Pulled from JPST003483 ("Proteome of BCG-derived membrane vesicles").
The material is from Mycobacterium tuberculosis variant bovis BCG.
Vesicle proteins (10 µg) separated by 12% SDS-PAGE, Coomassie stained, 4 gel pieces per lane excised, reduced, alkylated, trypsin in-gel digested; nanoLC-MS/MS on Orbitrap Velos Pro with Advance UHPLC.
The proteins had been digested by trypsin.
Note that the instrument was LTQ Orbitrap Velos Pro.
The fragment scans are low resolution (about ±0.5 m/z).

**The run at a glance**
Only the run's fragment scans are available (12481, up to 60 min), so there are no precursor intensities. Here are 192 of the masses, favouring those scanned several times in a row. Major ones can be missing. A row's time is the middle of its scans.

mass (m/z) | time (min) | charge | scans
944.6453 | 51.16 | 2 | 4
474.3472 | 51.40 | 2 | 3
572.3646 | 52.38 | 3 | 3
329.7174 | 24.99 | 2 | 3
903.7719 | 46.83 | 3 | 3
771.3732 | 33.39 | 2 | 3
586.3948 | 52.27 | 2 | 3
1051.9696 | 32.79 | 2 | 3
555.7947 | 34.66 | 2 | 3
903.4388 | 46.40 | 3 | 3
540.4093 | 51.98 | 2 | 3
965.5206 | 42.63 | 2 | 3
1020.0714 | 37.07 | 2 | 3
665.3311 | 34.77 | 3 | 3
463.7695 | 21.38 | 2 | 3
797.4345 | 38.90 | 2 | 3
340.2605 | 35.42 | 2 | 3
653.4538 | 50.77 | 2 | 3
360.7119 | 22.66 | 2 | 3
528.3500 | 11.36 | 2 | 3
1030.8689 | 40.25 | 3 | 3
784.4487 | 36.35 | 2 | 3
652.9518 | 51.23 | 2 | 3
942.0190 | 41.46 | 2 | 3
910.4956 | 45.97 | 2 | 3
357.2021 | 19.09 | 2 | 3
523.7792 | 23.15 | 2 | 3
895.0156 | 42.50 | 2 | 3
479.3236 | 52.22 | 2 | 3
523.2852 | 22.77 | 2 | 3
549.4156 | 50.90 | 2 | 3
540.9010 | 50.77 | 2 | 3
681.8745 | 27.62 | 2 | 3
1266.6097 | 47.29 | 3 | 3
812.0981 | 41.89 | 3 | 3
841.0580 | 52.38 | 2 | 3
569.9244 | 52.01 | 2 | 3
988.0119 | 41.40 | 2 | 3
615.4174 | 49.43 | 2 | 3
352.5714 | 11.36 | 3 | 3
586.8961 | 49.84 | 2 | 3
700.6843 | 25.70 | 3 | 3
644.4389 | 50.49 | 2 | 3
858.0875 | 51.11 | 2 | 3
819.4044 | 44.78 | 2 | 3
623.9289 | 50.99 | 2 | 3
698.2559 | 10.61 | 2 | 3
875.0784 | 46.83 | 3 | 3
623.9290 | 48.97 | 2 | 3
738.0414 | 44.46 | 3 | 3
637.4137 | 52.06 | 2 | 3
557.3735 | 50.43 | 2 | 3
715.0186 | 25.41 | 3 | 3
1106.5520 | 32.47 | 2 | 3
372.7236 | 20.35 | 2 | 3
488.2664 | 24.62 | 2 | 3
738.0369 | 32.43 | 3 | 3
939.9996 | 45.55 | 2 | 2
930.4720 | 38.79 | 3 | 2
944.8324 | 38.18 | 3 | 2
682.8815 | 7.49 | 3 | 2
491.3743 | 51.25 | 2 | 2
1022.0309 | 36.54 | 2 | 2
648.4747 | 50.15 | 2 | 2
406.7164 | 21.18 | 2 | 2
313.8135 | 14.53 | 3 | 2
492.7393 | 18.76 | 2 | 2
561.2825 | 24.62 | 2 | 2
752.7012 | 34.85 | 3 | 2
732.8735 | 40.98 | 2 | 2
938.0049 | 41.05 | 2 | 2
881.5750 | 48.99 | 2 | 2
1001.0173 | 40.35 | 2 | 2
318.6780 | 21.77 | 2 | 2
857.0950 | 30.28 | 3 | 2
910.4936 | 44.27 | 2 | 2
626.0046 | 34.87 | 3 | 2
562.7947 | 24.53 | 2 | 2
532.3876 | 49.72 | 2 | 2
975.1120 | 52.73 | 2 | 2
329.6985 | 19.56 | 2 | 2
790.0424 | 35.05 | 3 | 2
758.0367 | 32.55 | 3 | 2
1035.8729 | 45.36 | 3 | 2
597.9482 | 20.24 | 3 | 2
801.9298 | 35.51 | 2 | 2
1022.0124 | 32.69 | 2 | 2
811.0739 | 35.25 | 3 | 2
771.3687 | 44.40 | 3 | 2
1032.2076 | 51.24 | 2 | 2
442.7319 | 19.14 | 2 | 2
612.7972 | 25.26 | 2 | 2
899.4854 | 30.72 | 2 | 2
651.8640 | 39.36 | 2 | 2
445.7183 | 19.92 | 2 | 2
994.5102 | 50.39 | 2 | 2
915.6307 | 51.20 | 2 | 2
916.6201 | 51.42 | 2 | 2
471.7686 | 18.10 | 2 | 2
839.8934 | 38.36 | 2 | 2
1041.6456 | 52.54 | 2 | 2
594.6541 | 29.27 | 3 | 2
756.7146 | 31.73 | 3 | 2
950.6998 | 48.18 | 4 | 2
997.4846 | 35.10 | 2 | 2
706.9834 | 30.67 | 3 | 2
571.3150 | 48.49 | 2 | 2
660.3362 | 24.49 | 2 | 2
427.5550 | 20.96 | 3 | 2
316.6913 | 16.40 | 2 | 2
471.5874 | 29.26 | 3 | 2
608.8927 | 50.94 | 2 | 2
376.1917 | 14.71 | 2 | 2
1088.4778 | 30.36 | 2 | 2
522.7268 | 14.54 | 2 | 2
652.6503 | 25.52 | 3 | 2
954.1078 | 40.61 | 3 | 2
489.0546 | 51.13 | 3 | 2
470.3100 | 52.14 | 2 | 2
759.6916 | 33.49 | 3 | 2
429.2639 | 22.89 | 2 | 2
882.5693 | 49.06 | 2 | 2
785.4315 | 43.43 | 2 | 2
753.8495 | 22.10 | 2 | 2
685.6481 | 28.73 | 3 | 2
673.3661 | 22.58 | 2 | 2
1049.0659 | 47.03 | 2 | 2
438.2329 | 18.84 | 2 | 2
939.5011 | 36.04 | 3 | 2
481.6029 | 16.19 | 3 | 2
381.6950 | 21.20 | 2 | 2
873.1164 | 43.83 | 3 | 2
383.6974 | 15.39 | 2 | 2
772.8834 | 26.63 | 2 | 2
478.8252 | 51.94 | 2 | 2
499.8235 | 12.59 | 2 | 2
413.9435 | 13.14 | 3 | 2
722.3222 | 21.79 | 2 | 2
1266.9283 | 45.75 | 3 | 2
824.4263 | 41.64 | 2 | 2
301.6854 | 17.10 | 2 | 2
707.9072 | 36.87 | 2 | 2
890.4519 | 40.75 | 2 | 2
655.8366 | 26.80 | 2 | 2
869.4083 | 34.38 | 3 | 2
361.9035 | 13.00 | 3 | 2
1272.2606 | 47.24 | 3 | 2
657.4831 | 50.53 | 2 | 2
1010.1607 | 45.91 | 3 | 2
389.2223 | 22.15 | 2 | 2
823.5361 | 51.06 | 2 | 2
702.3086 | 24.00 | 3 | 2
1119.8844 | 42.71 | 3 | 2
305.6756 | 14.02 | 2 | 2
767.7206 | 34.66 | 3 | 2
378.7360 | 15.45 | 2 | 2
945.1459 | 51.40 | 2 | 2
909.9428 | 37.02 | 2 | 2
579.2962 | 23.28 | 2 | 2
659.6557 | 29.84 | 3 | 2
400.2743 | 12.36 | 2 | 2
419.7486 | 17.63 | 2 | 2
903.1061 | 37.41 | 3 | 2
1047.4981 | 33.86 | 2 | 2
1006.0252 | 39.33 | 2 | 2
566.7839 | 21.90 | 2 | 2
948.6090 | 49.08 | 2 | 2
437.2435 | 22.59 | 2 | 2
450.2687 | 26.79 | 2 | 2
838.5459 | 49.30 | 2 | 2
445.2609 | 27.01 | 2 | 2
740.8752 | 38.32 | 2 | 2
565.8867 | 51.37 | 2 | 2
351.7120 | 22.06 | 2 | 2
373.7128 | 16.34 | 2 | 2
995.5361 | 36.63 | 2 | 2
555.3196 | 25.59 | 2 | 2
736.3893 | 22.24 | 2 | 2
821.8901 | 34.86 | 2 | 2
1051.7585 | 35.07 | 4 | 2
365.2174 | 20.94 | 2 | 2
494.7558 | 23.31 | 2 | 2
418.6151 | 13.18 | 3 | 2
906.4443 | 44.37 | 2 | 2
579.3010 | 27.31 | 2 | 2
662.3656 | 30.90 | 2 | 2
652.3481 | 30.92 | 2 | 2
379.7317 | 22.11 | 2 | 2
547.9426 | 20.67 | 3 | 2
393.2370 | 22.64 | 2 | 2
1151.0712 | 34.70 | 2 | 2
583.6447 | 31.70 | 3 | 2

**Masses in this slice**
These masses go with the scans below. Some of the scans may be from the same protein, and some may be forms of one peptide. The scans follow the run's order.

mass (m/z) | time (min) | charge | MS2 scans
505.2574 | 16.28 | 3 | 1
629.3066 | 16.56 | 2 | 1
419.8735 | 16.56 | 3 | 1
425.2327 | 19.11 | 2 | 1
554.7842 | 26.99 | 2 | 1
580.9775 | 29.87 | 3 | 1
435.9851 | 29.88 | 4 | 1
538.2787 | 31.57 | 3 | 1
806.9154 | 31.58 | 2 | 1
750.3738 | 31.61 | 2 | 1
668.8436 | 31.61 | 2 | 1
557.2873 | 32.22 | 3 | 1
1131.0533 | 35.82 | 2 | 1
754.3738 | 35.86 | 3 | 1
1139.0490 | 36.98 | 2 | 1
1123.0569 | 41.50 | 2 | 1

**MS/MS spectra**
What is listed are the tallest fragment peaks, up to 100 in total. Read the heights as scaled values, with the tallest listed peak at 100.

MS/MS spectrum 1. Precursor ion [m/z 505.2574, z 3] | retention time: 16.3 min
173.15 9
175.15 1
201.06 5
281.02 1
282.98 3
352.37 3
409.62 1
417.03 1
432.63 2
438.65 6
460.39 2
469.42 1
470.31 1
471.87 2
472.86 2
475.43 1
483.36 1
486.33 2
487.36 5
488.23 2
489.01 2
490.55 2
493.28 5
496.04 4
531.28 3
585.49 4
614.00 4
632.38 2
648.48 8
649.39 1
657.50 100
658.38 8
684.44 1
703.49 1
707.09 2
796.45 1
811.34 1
Peptide: TVSGHVDDATAK[Carbamidomethyl]GAK
Confidence in the match: moderate
Protein: Putative succinate-semialdehyde dehydrogenase [NADP(+)] 2 (gabD2, P9WNX7), if the peptide is right
What each peak is: 173.15 = a2 | 352.37 = y7^2+ | 438.65 = y13^3+ | 471.87 = y14^3+ | 531.28 = y5 | 585.49 = y11^2+ | 614.00 = y12^2+ | 657.50 = y13^2+

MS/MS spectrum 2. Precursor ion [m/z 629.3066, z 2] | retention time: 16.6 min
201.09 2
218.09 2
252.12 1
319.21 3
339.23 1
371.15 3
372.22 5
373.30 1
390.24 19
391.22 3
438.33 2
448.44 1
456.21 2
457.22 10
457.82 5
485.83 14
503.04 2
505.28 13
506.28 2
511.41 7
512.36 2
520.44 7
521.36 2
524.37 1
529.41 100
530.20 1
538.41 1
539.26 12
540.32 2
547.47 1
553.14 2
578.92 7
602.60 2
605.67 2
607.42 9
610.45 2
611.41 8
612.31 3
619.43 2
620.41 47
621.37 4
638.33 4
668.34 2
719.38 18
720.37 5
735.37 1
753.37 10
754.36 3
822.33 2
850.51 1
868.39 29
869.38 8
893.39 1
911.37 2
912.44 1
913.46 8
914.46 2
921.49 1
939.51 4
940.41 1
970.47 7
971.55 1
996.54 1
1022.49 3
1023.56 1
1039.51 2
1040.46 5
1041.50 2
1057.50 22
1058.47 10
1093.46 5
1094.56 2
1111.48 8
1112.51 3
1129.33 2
Peptide: TVSGH[Carbamidomethyl]VDDATAK
Confidence in the match: high
Protein: Putative succinate-semialdehyde dehydrogenase [NADP(+)] 2 (gabD2, P9WNX7)
What each peak is: 218.09 = y2 | 319.21 = y3 | 372.22 = y4-18 | 390.24 = y4 | 391.22 = y4 13C | 457.22 = y8^2+ | 485.83 = y9^2+ | 505.28 = y5 | 506.28 = y5 13C | 511.41 = a5 | 529.41 = y10^2+ | 539.26 = b5 | 540.32 = b5 13C | 578.92 = y11^2+ | 638.33 = b6 | 719.38 = y7 | 720.37 = y7 13C | 753.37 = b7 | 754.36 = b7 13C | 868.39 = b8 | 869.38 = b8 13C | 913.46 = y8 | 914.46 = y8 13C | 939.51 = b9 | 940.41 = b9 13C | 970.47 = y9 | 971.55 = y9 13C | 1022.49 = b10-18 | 1023.56 = b10-18 13C | 1057.50 = y10 | 1058.47 = y10 13C | 1093.46 = b11-18 | 1094.56 = b11-18 13C | 1111.48 = b11 | 1112.51 = b11 13C

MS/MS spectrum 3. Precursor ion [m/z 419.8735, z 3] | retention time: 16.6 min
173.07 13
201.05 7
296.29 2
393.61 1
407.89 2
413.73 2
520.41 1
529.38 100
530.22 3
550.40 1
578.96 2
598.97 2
Peptide: TVSGH[Carbamidomethyl]VDDATAK
Confidence in the match: very low
Protein: Putative succinate-semialdehyde dehydrogenase [NADP(+)] 2 (gabD2, P9WNX7), if the peptide is right
What each peak is: 173.07 = a2 or b4^2+ | 529.38 = y10^2+ | 578.96 = y11^2+

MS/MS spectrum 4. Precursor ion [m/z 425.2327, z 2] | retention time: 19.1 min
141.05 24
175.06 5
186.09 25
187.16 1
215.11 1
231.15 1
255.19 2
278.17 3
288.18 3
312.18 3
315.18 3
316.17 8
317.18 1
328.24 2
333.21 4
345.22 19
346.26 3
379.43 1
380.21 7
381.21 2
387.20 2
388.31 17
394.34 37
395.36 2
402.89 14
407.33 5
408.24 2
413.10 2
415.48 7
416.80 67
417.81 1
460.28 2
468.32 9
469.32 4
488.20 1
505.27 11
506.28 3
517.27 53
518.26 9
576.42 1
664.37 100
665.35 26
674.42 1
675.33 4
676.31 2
Peptide: K[Carbamidomethyl]FGDAVR
Confidence in the match: low
Alternative assignments: [Carbamidomethyl]-KFGDAVR (low)
Protein: Putative succinate-semialdehyde dehydrogenase [NADP(+)] 2 (gabD2, P9WNX7)
What each peak is under the best match: 175.06 = y1 | 315.18 = b2-18 | 316.17 = b2-17 | 333.21 = b2 | 345.22 = y3 | 460.28 = y4 | 505.27 = b4 | 506.28 = b4 13C | 517.27 = y5 | 518.26 = y5 13C | 664.37 = y6 | 665.35 = y6 13C | 675.33 = b6

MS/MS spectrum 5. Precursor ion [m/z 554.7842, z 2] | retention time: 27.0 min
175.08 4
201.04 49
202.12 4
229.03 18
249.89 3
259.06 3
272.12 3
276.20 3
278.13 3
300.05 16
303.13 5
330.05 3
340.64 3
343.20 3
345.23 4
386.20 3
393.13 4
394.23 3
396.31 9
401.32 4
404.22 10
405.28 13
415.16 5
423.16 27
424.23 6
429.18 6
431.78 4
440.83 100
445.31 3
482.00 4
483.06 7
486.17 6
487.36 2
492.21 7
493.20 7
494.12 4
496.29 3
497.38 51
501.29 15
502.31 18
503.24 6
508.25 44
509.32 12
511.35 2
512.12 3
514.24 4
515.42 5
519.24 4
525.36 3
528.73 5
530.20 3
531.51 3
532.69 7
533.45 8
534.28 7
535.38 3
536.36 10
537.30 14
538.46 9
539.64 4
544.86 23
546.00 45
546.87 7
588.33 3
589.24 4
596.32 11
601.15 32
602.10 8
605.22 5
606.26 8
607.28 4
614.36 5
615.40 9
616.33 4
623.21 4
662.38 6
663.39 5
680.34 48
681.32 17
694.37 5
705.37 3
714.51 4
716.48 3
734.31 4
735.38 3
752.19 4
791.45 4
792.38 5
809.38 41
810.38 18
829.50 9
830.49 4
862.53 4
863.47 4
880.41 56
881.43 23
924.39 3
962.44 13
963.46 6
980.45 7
Peptide: DIAEEFTRK
Confidence in the match: very high
Protein: Putative succinate-semialdehyde dehydrogenase [NADP(+)] 2 (gabD2, P9WNX7)
What each peak is: 201.04 = a2 | 229.03 = b2 | 272.12 = a3 | 300.05 = b3 | 303.13 = y2 | 386.20 = y3-18 | 396.31 = y6-18^2+ | 404.22 = y3 | 405.28 = y6^2+ | 429.18 = b4 | 440.83 = y7^2+ | 497.38 = y8^2+ | 546.00 = prec-18^2+ | 662.38 = y5-18 | 680.34 = y5 | 681.32 = y5 13C | 705.37 = b6 | 791.45 = y6-18 | 792.38 = y6-17 | 809.38 = y6 | 810.38 = y6 13C | 880.41 = y7 | 881.43 = y7 13C | 962.44 = b8 | 963.46 = b8 13C

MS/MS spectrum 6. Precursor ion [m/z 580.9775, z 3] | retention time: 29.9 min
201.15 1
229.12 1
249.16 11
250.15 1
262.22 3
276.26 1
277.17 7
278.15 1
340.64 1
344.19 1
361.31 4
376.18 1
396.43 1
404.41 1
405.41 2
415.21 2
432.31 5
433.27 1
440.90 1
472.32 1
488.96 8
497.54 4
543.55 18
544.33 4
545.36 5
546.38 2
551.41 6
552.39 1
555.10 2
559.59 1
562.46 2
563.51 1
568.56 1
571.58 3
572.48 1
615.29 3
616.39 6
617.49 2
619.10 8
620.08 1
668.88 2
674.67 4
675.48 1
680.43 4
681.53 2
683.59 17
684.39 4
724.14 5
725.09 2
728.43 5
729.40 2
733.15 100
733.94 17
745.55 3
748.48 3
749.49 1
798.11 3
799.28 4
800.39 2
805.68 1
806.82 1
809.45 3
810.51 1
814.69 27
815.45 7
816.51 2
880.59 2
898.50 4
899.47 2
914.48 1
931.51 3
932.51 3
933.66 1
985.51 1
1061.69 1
Against scan 5, the neutral mass is about 632.36 Da heavier. The peaks in common include that scan's y5, y6 and y8^2+.
Peptide: IYVEKDIAEEFTRK
Confidence in the match: very high
Protein: Putative succinate-semialdehyde dehydrogenase [NADP(+)] 2 (gabD2, P9WNX7)
What each peak is: 249.16 = a2 | 277.17 = b2 | 497.54 = y8^2+ | 543.55 = y13^3+ | 551.41 = y4 | 552.39 = y4 13C | 555.10 = y9^2+ | 616.39 = b5-17 | 617.49 = b5-17 13C | 619.10 = y10^2+ | 680.43 = y5 | 681.53 = y5 13C | 683.59 = y11^2+ | 733.15 = y12^2+ | 748.48 = b6 | 749.49 = b6 13C | 798.11 = b13^2+ | 809.45 = y6 | 810.51 = y6 13C | 814.69 = y13^2+

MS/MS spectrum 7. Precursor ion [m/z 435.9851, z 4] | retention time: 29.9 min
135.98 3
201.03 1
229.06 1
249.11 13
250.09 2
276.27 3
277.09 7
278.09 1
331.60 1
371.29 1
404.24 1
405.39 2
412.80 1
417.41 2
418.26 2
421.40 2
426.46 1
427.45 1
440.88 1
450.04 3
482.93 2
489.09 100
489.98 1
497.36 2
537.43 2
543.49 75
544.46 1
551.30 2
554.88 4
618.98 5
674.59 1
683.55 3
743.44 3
The same neutral mass as scan 6, in a different charge state and at about the same time. Shared peaks include scan 6's b2, y8^2+, y9^2+, y10^2+, y11^2+ and y13^3+.
Peptide: IYVEKDIAEEFTRK
Confidence in the match: very high
Protein: Putative succinate-semialdehyde dehydrogenase [NADP(+)] 2 (gabD2, P9WNX7)
What each peak is: 135.98 = imm Y | 249.11 = a2 | 276.27 = y4^2+ | 277.09 = b2 | 489.09 = y12^3+ | 497.36 = y8^2+ | 543.49 = y13^3+ | 554.88 = y9^2+ | 618.98 = y10^2+ | 683.55 = y11^2+

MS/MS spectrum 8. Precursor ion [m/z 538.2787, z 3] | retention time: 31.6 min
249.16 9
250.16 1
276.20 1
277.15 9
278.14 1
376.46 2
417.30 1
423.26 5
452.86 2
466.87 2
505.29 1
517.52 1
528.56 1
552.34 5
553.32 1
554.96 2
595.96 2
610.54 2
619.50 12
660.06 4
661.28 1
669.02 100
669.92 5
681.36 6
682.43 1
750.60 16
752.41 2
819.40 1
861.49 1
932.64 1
Relative to scan 6, this peptide measures about 128.10 Da lighter. The peaks in common include scan 6's b2. Moved by the same mass, divided by the ion's charge: that scan's y4 to 423.26 (y3 here), y5 to 552.34 (y4 here), y6 to 681.36 (y5 here), y10^2+ to 554.96 (y9^2+ here), y11^2+ to 619.50 (y10^2+ here).
Peptide: IYVEKDIAEEFTR
Confidence in the match: very high
Protein: Putative succinate-semialdehyde dehydrogenase [NADP(+)] 2 (gabD2, P9WNX7)
What each peak is: 249.16 = a2 | 277.15 = b2 | 423.26 = y3 | 466.87 = b8^2+ | 552.34 = y4 | 553.32 = y4 13C | 554.96 = y9^2+ | 595.96 = b10^2+ | 619.50 = y10^2+ | 660.06 = y11-18^2+ | 669.02 = y11^2+ | 681.36 = y5 | 682.43 = y5 13C | 750.60 = y12^2+ | 752.41 = y6 | 861.49 = b7

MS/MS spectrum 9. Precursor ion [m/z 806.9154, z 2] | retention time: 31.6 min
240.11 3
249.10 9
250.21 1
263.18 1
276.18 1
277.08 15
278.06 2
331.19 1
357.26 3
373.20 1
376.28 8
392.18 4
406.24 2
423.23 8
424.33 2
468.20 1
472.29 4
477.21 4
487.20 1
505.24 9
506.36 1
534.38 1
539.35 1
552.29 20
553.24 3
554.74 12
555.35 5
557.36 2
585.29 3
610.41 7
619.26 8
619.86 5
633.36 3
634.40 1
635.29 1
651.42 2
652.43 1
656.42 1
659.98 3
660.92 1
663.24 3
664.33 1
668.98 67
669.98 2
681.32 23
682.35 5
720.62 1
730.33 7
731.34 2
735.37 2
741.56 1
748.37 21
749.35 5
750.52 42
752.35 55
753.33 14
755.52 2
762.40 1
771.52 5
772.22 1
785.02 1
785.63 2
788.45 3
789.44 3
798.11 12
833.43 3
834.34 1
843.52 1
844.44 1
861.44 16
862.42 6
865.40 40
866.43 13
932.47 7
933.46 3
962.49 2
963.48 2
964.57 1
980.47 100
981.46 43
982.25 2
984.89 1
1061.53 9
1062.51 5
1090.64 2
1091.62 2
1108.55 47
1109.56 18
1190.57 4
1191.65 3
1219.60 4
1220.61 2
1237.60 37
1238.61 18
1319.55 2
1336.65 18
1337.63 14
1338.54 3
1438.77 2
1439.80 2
The same neutral mass as scan 8, in a different charge state and at about the same time. The peaks in common include that scan's y3, y4, y5, y6, y9^2+, y10^2+, y11^2+ and y12^2+.
Peptide: IYVEKDIAEEFTR
Confidence in the match: very high
Protein: Putative succinate-semialdehyde dehydrogenase [NADP(+)] 2 (gabD2, P9WNX7)
What each peak is: 249.10 = a2 | 276.18 = y2 | 277.08 = b2 | 376.28 = b3 | 406.24 = y3-17 | 423.23 = y3 | 424.33 = y3 13C | 477.21 = a4 | 505.24 = b4 | 506.36 = b4 13C | 552.29 = y4 | 553.24 = y4 13C | 554.74 = y9^2+ | 619.26 = y10^2+ | 633.36 = b5 | 634.40 = b5 13C | 663.24 = y5-18 | 668.98 = y11^2+ | 681.32 = y5 | 682.35 = y5 13C | 730.33 = b6-18 | 748.37 = b6 | 749.35 = b6 13C | 750.52 = y12^2+ | 752.35 = y6 | 753.33 = y6 13C | 798.11 = prec-18^2+ | 833.43 = a7 | 861.44 = b7 | 862.42 = b7 13C | 865.40 = y7 | 866.43 = y7 13C | 932.47 = b8 | 933.46 = b8 13C | 962.49 = y8-18 | 980.47 = y8 | 981.46 = y8 13C | 1061.53 = b9 | 1062.51 = b9 13C | 1108.55 = y9 | 1109.56 = y9 13C | 1190.57 = b10 | 1191.65 = b10 13C | 1219.60 = y10-18 | 1237.60 = y10 | 1238.61 = y10 13C | 1336.65 = y11

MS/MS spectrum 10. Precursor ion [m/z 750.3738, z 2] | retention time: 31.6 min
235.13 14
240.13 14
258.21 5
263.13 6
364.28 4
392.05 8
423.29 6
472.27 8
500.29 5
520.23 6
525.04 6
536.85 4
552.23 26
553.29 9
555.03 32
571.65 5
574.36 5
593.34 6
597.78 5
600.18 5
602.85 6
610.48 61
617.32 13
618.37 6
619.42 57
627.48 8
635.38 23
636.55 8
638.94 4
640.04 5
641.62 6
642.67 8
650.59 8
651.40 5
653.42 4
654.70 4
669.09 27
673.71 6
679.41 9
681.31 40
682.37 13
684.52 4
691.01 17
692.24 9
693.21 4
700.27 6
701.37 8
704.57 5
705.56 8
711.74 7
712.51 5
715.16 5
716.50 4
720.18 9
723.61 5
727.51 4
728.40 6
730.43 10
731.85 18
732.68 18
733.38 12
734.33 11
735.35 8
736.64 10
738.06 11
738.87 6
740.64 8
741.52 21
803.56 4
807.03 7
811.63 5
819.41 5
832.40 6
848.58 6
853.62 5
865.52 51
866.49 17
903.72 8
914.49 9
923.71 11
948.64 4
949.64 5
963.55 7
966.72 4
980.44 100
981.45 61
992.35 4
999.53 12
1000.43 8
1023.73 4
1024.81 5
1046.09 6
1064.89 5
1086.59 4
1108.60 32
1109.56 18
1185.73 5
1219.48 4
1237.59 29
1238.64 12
Relative to scan 8, the neutral mass is about 113.08 Da lighter. The peaks in common include scan 8's y3, y4, y5, y9^2+, y10^2+ and y11^2+.
Peptide: YVEKDIAEEFTR
Confidence in the match: very high
Protein: Putative succinate-semialdehyde dehydrogenase [NADP(+)] 2 (gabD2, P9WNX7)
What each peak is: 235.13 = a2 | 258.21 = y2-18 | 263.13 = b2 | 423.29 = y3 | 520.23 = b4 | 552.23 = y4 | 553.29 = y4 13C | 555.03 = y9^2+ | 610.48 = y10-18^2+ | 617.32 = b5-18 | 619.42 = y10^2+ | 635.38 = b5 | 636.55 = b5 13C | 669.09 = y11^2+ | 681.31 = y5 | 682.37 = y5 13C | 730.43 = b6-18 | 741.52 = prec-18^2+ | 819.41 = b7 | 865.52 = y7 | 866.49 = y7 13C | 980.44 = y8 | 981.45 = y8 13C | 1108.60 = y9 | 1109.56 = y9 13C | 1237.59 = y10 | 1238.64 = y10 13C

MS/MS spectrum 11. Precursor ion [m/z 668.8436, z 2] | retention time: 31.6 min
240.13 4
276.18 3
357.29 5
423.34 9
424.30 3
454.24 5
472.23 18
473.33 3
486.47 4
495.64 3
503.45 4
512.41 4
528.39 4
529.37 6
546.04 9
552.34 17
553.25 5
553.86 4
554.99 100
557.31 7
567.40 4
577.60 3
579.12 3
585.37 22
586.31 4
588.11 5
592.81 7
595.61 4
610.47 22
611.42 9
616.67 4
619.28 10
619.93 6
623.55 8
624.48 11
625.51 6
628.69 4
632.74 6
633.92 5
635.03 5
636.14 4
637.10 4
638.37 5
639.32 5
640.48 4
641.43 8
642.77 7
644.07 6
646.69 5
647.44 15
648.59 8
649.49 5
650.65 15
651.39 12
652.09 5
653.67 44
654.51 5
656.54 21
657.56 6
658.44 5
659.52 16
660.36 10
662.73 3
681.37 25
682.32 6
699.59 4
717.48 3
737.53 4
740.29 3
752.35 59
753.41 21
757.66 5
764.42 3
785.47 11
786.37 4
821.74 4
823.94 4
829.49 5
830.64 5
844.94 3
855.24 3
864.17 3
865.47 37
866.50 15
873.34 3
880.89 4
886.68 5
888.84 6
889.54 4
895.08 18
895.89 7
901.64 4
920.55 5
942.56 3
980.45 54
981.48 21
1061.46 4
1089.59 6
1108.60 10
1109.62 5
Relative to scan 10, this peptide measures about 163.06 Da lighter. Recurring here: that scan's y3, y4, y5, y7, y8, y9, y9^2+ and y10^2+. Shifted by that mass: scan 10's b4 to 357.29 (b3 here), b5 to 472.23 (b4 here), b7 to 656.54 (b6 here).
Peptide: VEKDIAEEFTR
Confidence in the match: very high
Protein: Putative succinate-semialdehyde dehydrogenase [NADP(+)] 2 (gabD2, P9WNX7)
What each peak is: 276.18 = y2 | 357.29 = b3 | 423.34 = y3 | 424.30 = y3 13C | 454.24 = b4-18 | 472.23 = b4 | 473.33 = b4 13C | 546.04 = y9-18^2+ | 552.34 = y4 | 553.25 = y4 13C | 554.99 = y9^2+ | 567.40 = b5-18 | 585.37 = b5 | 586.31 = b5 13C | 610.47 = y10-18^2+ | 619.28 = y10^2+ | 638.37 = b6-18 | 656.54 = b6 | 657.56 = b6 13C | 681.37 = y5 | 682.32 = y5 13C | 752.35 = y6 | 753.41 = y6 13C | 785.47 = b7 | 786.37 = b7 13C | 865.47 = y7 | 866.50 = y7 13C | 980.45 = y8 | 981.48 = y8 13C | 1061.46 = b9 | 1108.60 = y9 | 1109.62 = y9 13C

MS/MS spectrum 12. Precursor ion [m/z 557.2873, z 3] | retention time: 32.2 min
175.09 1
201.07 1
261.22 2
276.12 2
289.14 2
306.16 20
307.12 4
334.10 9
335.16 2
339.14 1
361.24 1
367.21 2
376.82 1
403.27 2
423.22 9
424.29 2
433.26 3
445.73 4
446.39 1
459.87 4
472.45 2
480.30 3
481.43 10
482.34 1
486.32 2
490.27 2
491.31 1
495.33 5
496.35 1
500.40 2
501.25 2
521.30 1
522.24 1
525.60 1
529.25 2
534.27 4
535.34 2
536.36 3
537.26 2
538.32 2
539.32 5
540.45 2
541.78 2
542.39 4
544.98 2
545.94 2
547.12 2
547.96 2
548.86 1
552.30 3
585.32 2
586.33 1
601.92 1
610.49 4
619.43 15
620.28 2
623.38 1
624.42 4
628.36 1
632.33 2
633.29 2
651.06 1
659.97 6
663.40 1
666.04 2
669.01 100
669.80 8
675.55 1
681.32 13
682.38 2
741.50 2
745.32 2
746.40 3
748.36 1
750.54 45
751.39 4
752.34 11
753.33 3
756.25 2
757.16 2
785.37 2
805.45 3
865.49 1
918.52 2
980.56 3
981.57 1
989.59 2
Against scan 9, the neutral mass is about 57.02 Da heavier. Shared peaks include scan 9's y3, y4, y5, y6, y8, y10^2+, y11^2+ and y12^2+. Shifted by that mass: scan 9's b2 to 334.10, b6 to 805.45.
Peptide: [Carbamidomethyl]-IYVEKDIAEEFTR
Confidence in the match: high
Protein: Putative succinate-semialdehyde dehydrogenase [NADP(+)] 2 (gabD2, P9WNX7)
What each peak is: 276.12 = y2 | 306.16 = a2 | 334.10 = b2 | 423.22 = y3 | 424.29 = y3 13C | 459.87 = b7^2+ | 495.33 = b8^2+ | 552.30 = y4 | 619.43 = y10^2+ | 624.42 = b10^2+ | 669.01 = y11^2+ | 681.32 = y5 | 682.38 = y5 13C | 750.54 = y12^2+ | 752.34 = y6 | 753.33 = y6 13C | 805.45 = b6 | 980.56 = y8 | 981.57 = y8 13C

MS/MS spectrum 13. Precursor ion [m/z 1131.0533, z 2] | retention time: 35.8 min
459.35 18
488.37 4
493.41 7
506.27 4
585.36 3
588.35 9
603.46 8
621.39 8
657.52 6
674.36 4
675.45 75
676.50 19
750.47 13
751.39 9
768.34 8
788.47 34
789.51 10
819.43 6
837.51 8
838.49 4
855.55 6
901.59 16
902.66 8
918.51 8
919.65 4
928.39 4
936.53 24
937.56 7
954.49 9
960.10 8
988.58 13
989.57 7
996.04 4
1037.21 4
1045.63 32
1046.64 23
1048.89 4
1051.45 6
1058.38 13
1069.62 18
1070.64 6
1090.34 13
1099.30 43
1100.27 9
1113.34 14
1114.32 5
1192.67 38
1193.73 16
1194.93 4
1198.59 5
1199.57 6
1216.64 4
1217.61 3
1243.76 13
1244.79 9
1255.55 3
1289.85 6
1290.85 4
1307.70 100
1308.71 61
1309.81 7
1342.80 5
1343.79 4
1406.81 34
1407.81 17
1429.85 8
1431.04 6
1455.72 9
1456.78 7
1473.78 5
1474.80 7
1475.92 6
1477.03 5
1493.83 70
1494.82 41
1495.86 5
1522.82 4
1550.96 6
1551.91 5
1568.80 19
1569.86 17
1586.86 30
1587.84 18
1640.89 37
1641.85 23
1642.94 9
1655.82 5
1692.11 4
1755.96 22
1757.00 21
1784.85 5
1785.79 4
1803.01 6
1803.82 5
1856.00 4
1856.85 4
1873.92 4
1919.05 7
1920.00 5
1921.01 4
Peptide: LGTAYDFSVDM[Oxidation]GSLISEAQLK
Confidence in the match: very high
Protein: Putative succinate-semialdehyde dehydrogenase [NADP(+)] 2 (gabD2, P9WNX7)
What each peak is: 459.35 = y4 | 488.37 = b5-18 | 506.27 = b5 | 588.35 = y5 | 603.46 = b6-18 | 621.39 = b6 | 657.52 = y6-18 | 675.45 = y6 | 676.50 = y6 13C | 750.47 = b7-18 | 768.34 = b7 | 788.47 = y7 | 789.51 = y7 13C | 837.51 = b8-18 | 838.49 = b8-18 13C | 855.55 = b8 | 901.59 = y8 | 902.66 = y8 13C | 936.53 = b9-18 | 937.56 = b9-18 13C | 954.49 = b9 | 960.10 = y17^2+ | 988.58 = y9 | 989.57 = y9 13C | 1045.63 = y10 | 1046.64 = y10 13C | 1051.45 = b10-18 | 1069.62 = b10 | 1070.64 = b10 13C | 1192.67 = y11 | 1193.73 = y11 13C | 1198.59 = b11-18 | 1199.57 = b11-17 | 1216.64 = b11 | 1217.61 = b11 13C | 1255.55 = b12-18 | 1289.85 = y12-18 | 1290.85 = y12-18 13C | 1307.70 = y12 | 1308.71 = y12 13C | 1406.81 = y13 | 1407.81 = y13 13C | 1455.72 = b14-18 | 1456.78 = b14-18 13C | 1473.78 = b14 | 1493.83 = y14 | 1494.82 = y14 13C | 1568.80 = b15-18 | 1569.86 = b15-18 13C | 1586.86 = b15 | 1587.84 = b15 13C | 1640.89 = y15 | 1641.85 = y15 13C | 1655.82 = b16-18 | 1755.96 = y16 | 1757.00 = y16 13C | 1784.85 = b17-18 | 1785.79 = b17-18 13C | 1803.01 = b17 | 1803.82 = b17 13C | 1856.00 = b18-18 | 1856.85 = b18-18 13C | 1873.92 = b18 | 1919.05 = y17 | 1920.00 = y17 13C

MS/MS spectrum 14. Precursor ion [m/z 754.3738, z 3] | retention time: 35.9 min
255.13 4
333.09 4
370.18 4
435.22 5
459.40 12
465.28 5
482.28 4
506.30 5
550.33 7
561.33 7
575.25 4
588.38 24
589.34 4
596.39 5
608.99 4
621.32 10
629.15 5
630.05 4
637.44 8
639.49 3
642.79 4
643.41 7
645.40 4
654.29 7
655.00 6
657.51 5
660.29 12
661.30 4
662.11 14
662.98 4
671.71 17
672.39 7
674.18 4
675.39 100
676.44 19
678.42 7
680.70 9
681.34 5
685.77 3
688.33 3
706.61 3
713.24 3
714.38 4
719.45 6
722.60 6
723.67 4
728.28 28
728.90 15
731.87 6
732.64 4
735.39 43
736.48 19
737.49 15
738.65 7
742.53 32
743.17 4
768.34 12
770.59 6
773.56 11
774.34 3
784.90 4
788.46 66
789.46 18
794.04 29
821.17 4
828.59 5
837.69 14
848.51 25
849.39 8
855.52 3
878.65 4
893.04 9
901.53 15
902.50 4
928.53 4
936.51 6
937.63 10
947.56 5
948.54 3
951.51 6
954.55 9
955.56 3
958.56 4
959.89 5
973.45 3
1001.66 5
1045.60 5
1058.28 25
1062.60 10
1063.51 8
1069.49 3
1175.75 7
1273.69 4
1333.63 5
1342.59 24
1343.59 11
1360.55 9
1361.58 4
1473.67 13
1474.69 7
Same neutral mass as scan 13, at another charge and at about the same time. Shared peaks include scan 13's b10, b14, y4, y5, y6, y7, y8 and y10.
Peptide: LGTAYDFSVDM[Oxidation]GSLISEAQLK
Confidence in the match: very high
Protein: Putative succinate-semialdehyde dehydrogenase [NADP(+)] 2 (gabD2, P9WNX7)
What each peak is: 459.40 = y4 | 506.30 = b5 | 588.38 = y5 | 589.34 = y5 13C | 621.32 = b6 | 654.29 = y12^2+ | 671.71 = b13-18^2+ | 675.39 = y6 | 676.44 = y6 13C | 680.70 = b13^2+ | 728.28 = b14-18^2+ | 768.34 = b7 | 788.46 = y7 | 789.46 = y7 13C | 794.04 = b15^2+ | 837.69 = b16^2+ | 855.52 = b8 | 893.04 = b17-18^2+ | 901.53 = y8 | 902.50 = y8 13C | 936.51 = b9-18 | 937.63 = b18^2+ | 954.55 = b9 | 955.56 = b9 13C | 1045.60 = y10 | 1058.28 = b20^2+ | 1069.49 = b10 | 1273.69 = b12 | 1342.59 = b13-18 | 1343.59 = b13-18 13C | 1360.55 = b13 | 1361.58 = b13 13C | 1473.67 = b14 | 1474.69 = b14 13C

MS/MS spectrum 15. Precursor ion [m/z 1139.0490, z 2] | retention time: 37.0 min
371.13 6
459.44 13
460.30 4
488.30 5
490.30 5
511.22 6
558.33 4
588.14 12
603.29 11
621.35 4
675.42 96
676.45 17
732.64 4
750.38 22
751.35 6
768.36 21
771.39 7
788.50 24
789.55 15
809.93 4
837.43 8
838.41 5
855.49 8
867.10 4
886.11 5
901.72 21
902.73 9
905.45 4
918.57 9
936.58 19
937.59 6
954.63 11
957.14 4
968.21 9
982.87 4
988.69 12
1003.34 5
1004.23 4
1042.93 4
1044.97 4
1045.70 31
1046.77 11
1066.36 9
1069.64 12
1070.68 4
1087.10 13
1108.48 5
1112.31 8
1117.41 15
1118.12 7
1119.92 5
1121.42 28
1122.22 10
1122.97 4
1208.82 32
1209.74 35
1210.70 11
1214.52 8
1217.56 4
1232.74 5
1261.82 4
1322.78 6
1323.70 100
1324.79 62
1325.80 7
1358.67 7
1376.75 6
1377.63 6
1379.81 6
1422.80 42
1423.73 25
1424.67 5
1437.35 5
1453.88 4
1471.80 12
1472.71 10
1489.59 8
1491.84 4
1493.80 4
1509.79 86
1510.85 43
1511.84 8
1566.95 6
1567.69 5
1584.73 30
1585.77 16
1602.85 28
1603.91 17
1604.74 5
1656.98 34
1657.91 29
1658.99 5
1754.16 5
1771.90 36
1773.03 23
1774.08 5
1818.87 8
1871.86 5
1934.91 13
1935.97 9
Relative to scan 14, this peptide measures about 15.98 Da heavier. Recurring here: scan 14's b8, b9, b10, y4, y6, y7, y8 and y10. Moved by the same mass: that scan's b13 to 1376.75, b14 to 1489.59.
Peptide: LGTAYDFSVDM[Dioxidation]GSLISEAQLK
Confidence in the match: high
Protein: Putative succinate-semialdehyde dehydrogenase [NADP(+)] 2 (gabD2, P9WNX7)
What each peak is: 459.44 = y4 | 460.30 = y4 13C | 488.30 = b5-18 | 603.29 = b6-18 | 621.35 = b6 | 675.42 = y6 | 676.45 = y6 13C | 750.38 = b7-18 | 751.35 = b7-18 13C | 768.36 = b7 | 788.50 = y7 | 789.55 = y7 13C | 837.43 = b8-18 | 855.49 = b8 | 901.72 = y8 | 902.73 = y8 13C | 936.58 = b9-18 | 937.59 = b9-18 13C | 954.63 = b9 | 968.21 = y17^2+ | 988.69 = y9 | 1045.70 = y10 | 1046.77 = y10 13C | 1069.64 = b10 | 1070.68 = b10 13C | 1208.82 = y11 | 1214.52 = b11-18 | 1323.70 = y12 | 1324.79 = y12 13C | 1358.67 = b13-18 | 1376.75 = b13 | 1377.63 = b13 13C | 1422.80 = y13 | 1423.73 = y13 13C | 1471.80 = b14-18 | 1472.71 = b14-18 13C | 1489.59 = b14 | 1491.84 = y14-18 | 1509.79 = y14 | 1510.85 = y14 13C | 1584.73 = b15-18 | 1585.77 = b15-18 13C | 1602.85 = b15 | 1603.91 = b15 13C | 1656.98 = y15 | 1657.91 = y15 13C | 1771.90 = y16 | 1773.03 = y16 13C | 1818.87 = b17 | 1871.86 = b18-18 | 1934.91 = y17 | 1935.97 = y17 13C

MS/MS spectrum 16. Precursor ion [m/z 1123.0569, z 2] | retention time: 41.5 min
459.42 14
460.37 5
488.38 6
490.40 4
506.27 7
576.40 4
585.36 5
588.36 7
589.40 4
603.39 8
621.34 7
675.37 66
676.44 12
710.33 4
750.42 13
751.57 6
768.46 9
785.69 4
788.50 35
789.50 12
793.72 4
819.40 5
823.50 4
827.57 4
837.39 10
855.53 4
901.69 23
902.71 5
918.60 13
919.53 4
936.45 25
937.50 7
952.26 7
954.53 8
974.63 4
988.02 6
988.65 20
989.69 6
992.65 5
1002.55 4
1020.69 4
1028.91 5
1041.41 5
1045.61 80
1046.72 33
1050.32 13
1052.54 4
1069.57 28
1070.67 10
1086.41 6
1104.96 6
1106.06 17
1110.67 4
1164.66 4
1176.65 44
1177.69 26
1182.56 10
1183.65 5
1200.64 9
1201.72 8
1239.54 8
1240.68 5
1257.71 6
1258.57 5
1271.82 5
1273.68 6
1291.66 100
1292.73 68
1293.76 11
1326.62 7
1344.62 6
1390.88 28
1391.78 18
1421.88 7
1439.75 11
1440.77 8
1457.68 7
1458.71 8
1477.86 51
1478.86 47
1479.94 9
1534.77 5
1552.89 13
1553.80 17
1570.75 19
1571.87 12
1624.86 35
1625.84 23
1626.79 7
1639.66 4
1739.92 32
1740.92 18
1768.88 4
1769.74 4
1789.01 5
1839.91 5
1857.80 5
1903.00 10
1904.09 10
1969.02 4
Compared with scan 13, this peptide measures about 15.99 Da lighter. Recurring here: that scan's b10, y4, y5, y6, y7, y8, y9 and y10. Moved by the same mass: scan 13's b11 to 1200.64, b14 to 1457.68, b15 to 1570.75, b18 to 1857.80, y11 to 1176.65.
Peptide: LGTAYDFSVDMGSLISEAQLK
Confidence in the match: very high
Protein: Putative succinate-semialdehyde dehydrogenase [NADP(+)] 2 (gabD2, P9WNX7)
What each peak is: 459.42 = y4 | 460.37 = y4 13C | 488.38 = b5-18 | 506.27 = b5 | 588.36 = y5 | 603.39 = b6-18 | 621.34 = b6 | 675.37 = y6 | 676.44 = y6 13C | 750.42 = b7-18 | 751.57 = b7-18 13C | 768.46 = b7 | 788.50 = y7 | 789.50 = y7 13C | 827.57 = a8 | 837.39 = b8-18 | 855.53 = b8 | 901.69 = y8 | 902.71 = y8 13C | 936.45 = b9-18 | 954.53 = b9 | 988.65 = y9 | 989.69 = y9 13C | 1045.61 = y10 | 1046.72 = y10 13C | 1052.54 = b10-17 | 1069.57 = b10 | 1070.67 = b10 13C | 1176.65 = y11 | 1177.69 = y11 13C | 1182.56 = b11-18 | 1183.65 = b11-18 13C | 1200.64 = b11 | 1201.72 = b11 13C | 1239.54 = b12-18 | 1240.68 = b12-18 13C | 1257.71 = b12 | 1258.57 = b12 13C | 1273.68 = y12-18 | 1291.66 = y12 | 1292.73 = y12 13C | 1326.62 = b13-18 | 1344.62 = b13 | 1390.88 = y13 | 1391.78 = y13 13C | 1439.75 = b14-18 | 1440.77 = b14-18 13C | 1457.68 = b14 | 1458.71 = b14 13C | 1477.86 = y14 | 1478.86 = y14 13C | 1552.89 = b15-18 | 1570.75 = b15 | 1571.87 = b15 13C | 1624.86 = y15 | 1625.84 = y15 13C | 1739.92 = y16 | 1740.92 = y16 13C | 1768.88 = b17-18 | 1769.74 = b17-18 13C | 1839.91 = b18-18 | 1857.80 = b18 | 1903.00 = y17 | 1904.09 = y17 13C | 1969.02 = b19-17

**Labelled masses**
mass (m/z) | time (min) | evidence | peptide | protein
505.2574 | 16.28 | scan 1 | TVSGHVDDATAK[Carbamidomethyl]GAK (uncertain) | gabD2, if the peptide is right
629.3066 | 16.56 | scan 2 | TVSGH[Carbamidomethyl]VDDATAK | gabD2
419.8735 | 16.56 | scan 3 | TVSGH[Carbamidomethyl]VDDATAK (only a guess) | gabD2, if the peptide is right
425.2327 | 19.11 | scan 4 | K[Carbamidomethyl]FGDAVR (site uncertain) | gabD2
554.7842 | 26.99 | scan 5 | DIAEEFTRK | gabD2
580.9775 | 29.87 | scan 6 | IYVEKDIAEEFTRK | gabD2
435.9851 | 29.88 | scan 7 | IYVEKDIAEEFTRK | gabD2
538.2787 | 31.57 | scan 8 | IYVEKDIAEEFTR | gabD2
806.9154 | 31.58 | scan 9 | IYVEKDIAEEFTR | gabD2
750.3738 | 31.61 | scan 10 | YVEKDIAEEFTR | gabD2
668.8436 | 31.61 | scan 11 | VEKDIAEEFTR | gabD2
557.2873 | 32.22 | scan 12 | [Carbamidomethyl]-IYVEKDIAEEFTR | gabD2
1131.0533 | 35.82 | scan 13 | LGTAYDFSVDM[Oxidation]GSLISEAQLK | gabD2
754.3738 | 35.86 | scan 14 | LGTAYDFSVDM[Oxidation]GSLISEAQLK | gabD2
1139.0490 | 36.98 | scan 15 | LGTAYDFSVDM[Dioxidation]GSLISEAQLK | gabD2
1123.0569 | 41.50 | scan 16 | LGTAYDFSVDMGSLISEAQLK | gabD2

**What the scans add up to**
- Scans 2, 4, 5, 6, 7, 8, 9, 10, 11, 12, 13, 14, 15 and 16: 8 peptides of Putative succinate-semialdehyde dehydrogenase [NADP(+)] 2 (gabD2, P9WNX7). These scans cover residues 294-313 and 317-349 of its 518 residues. Scans 1 and 3 may belong here too.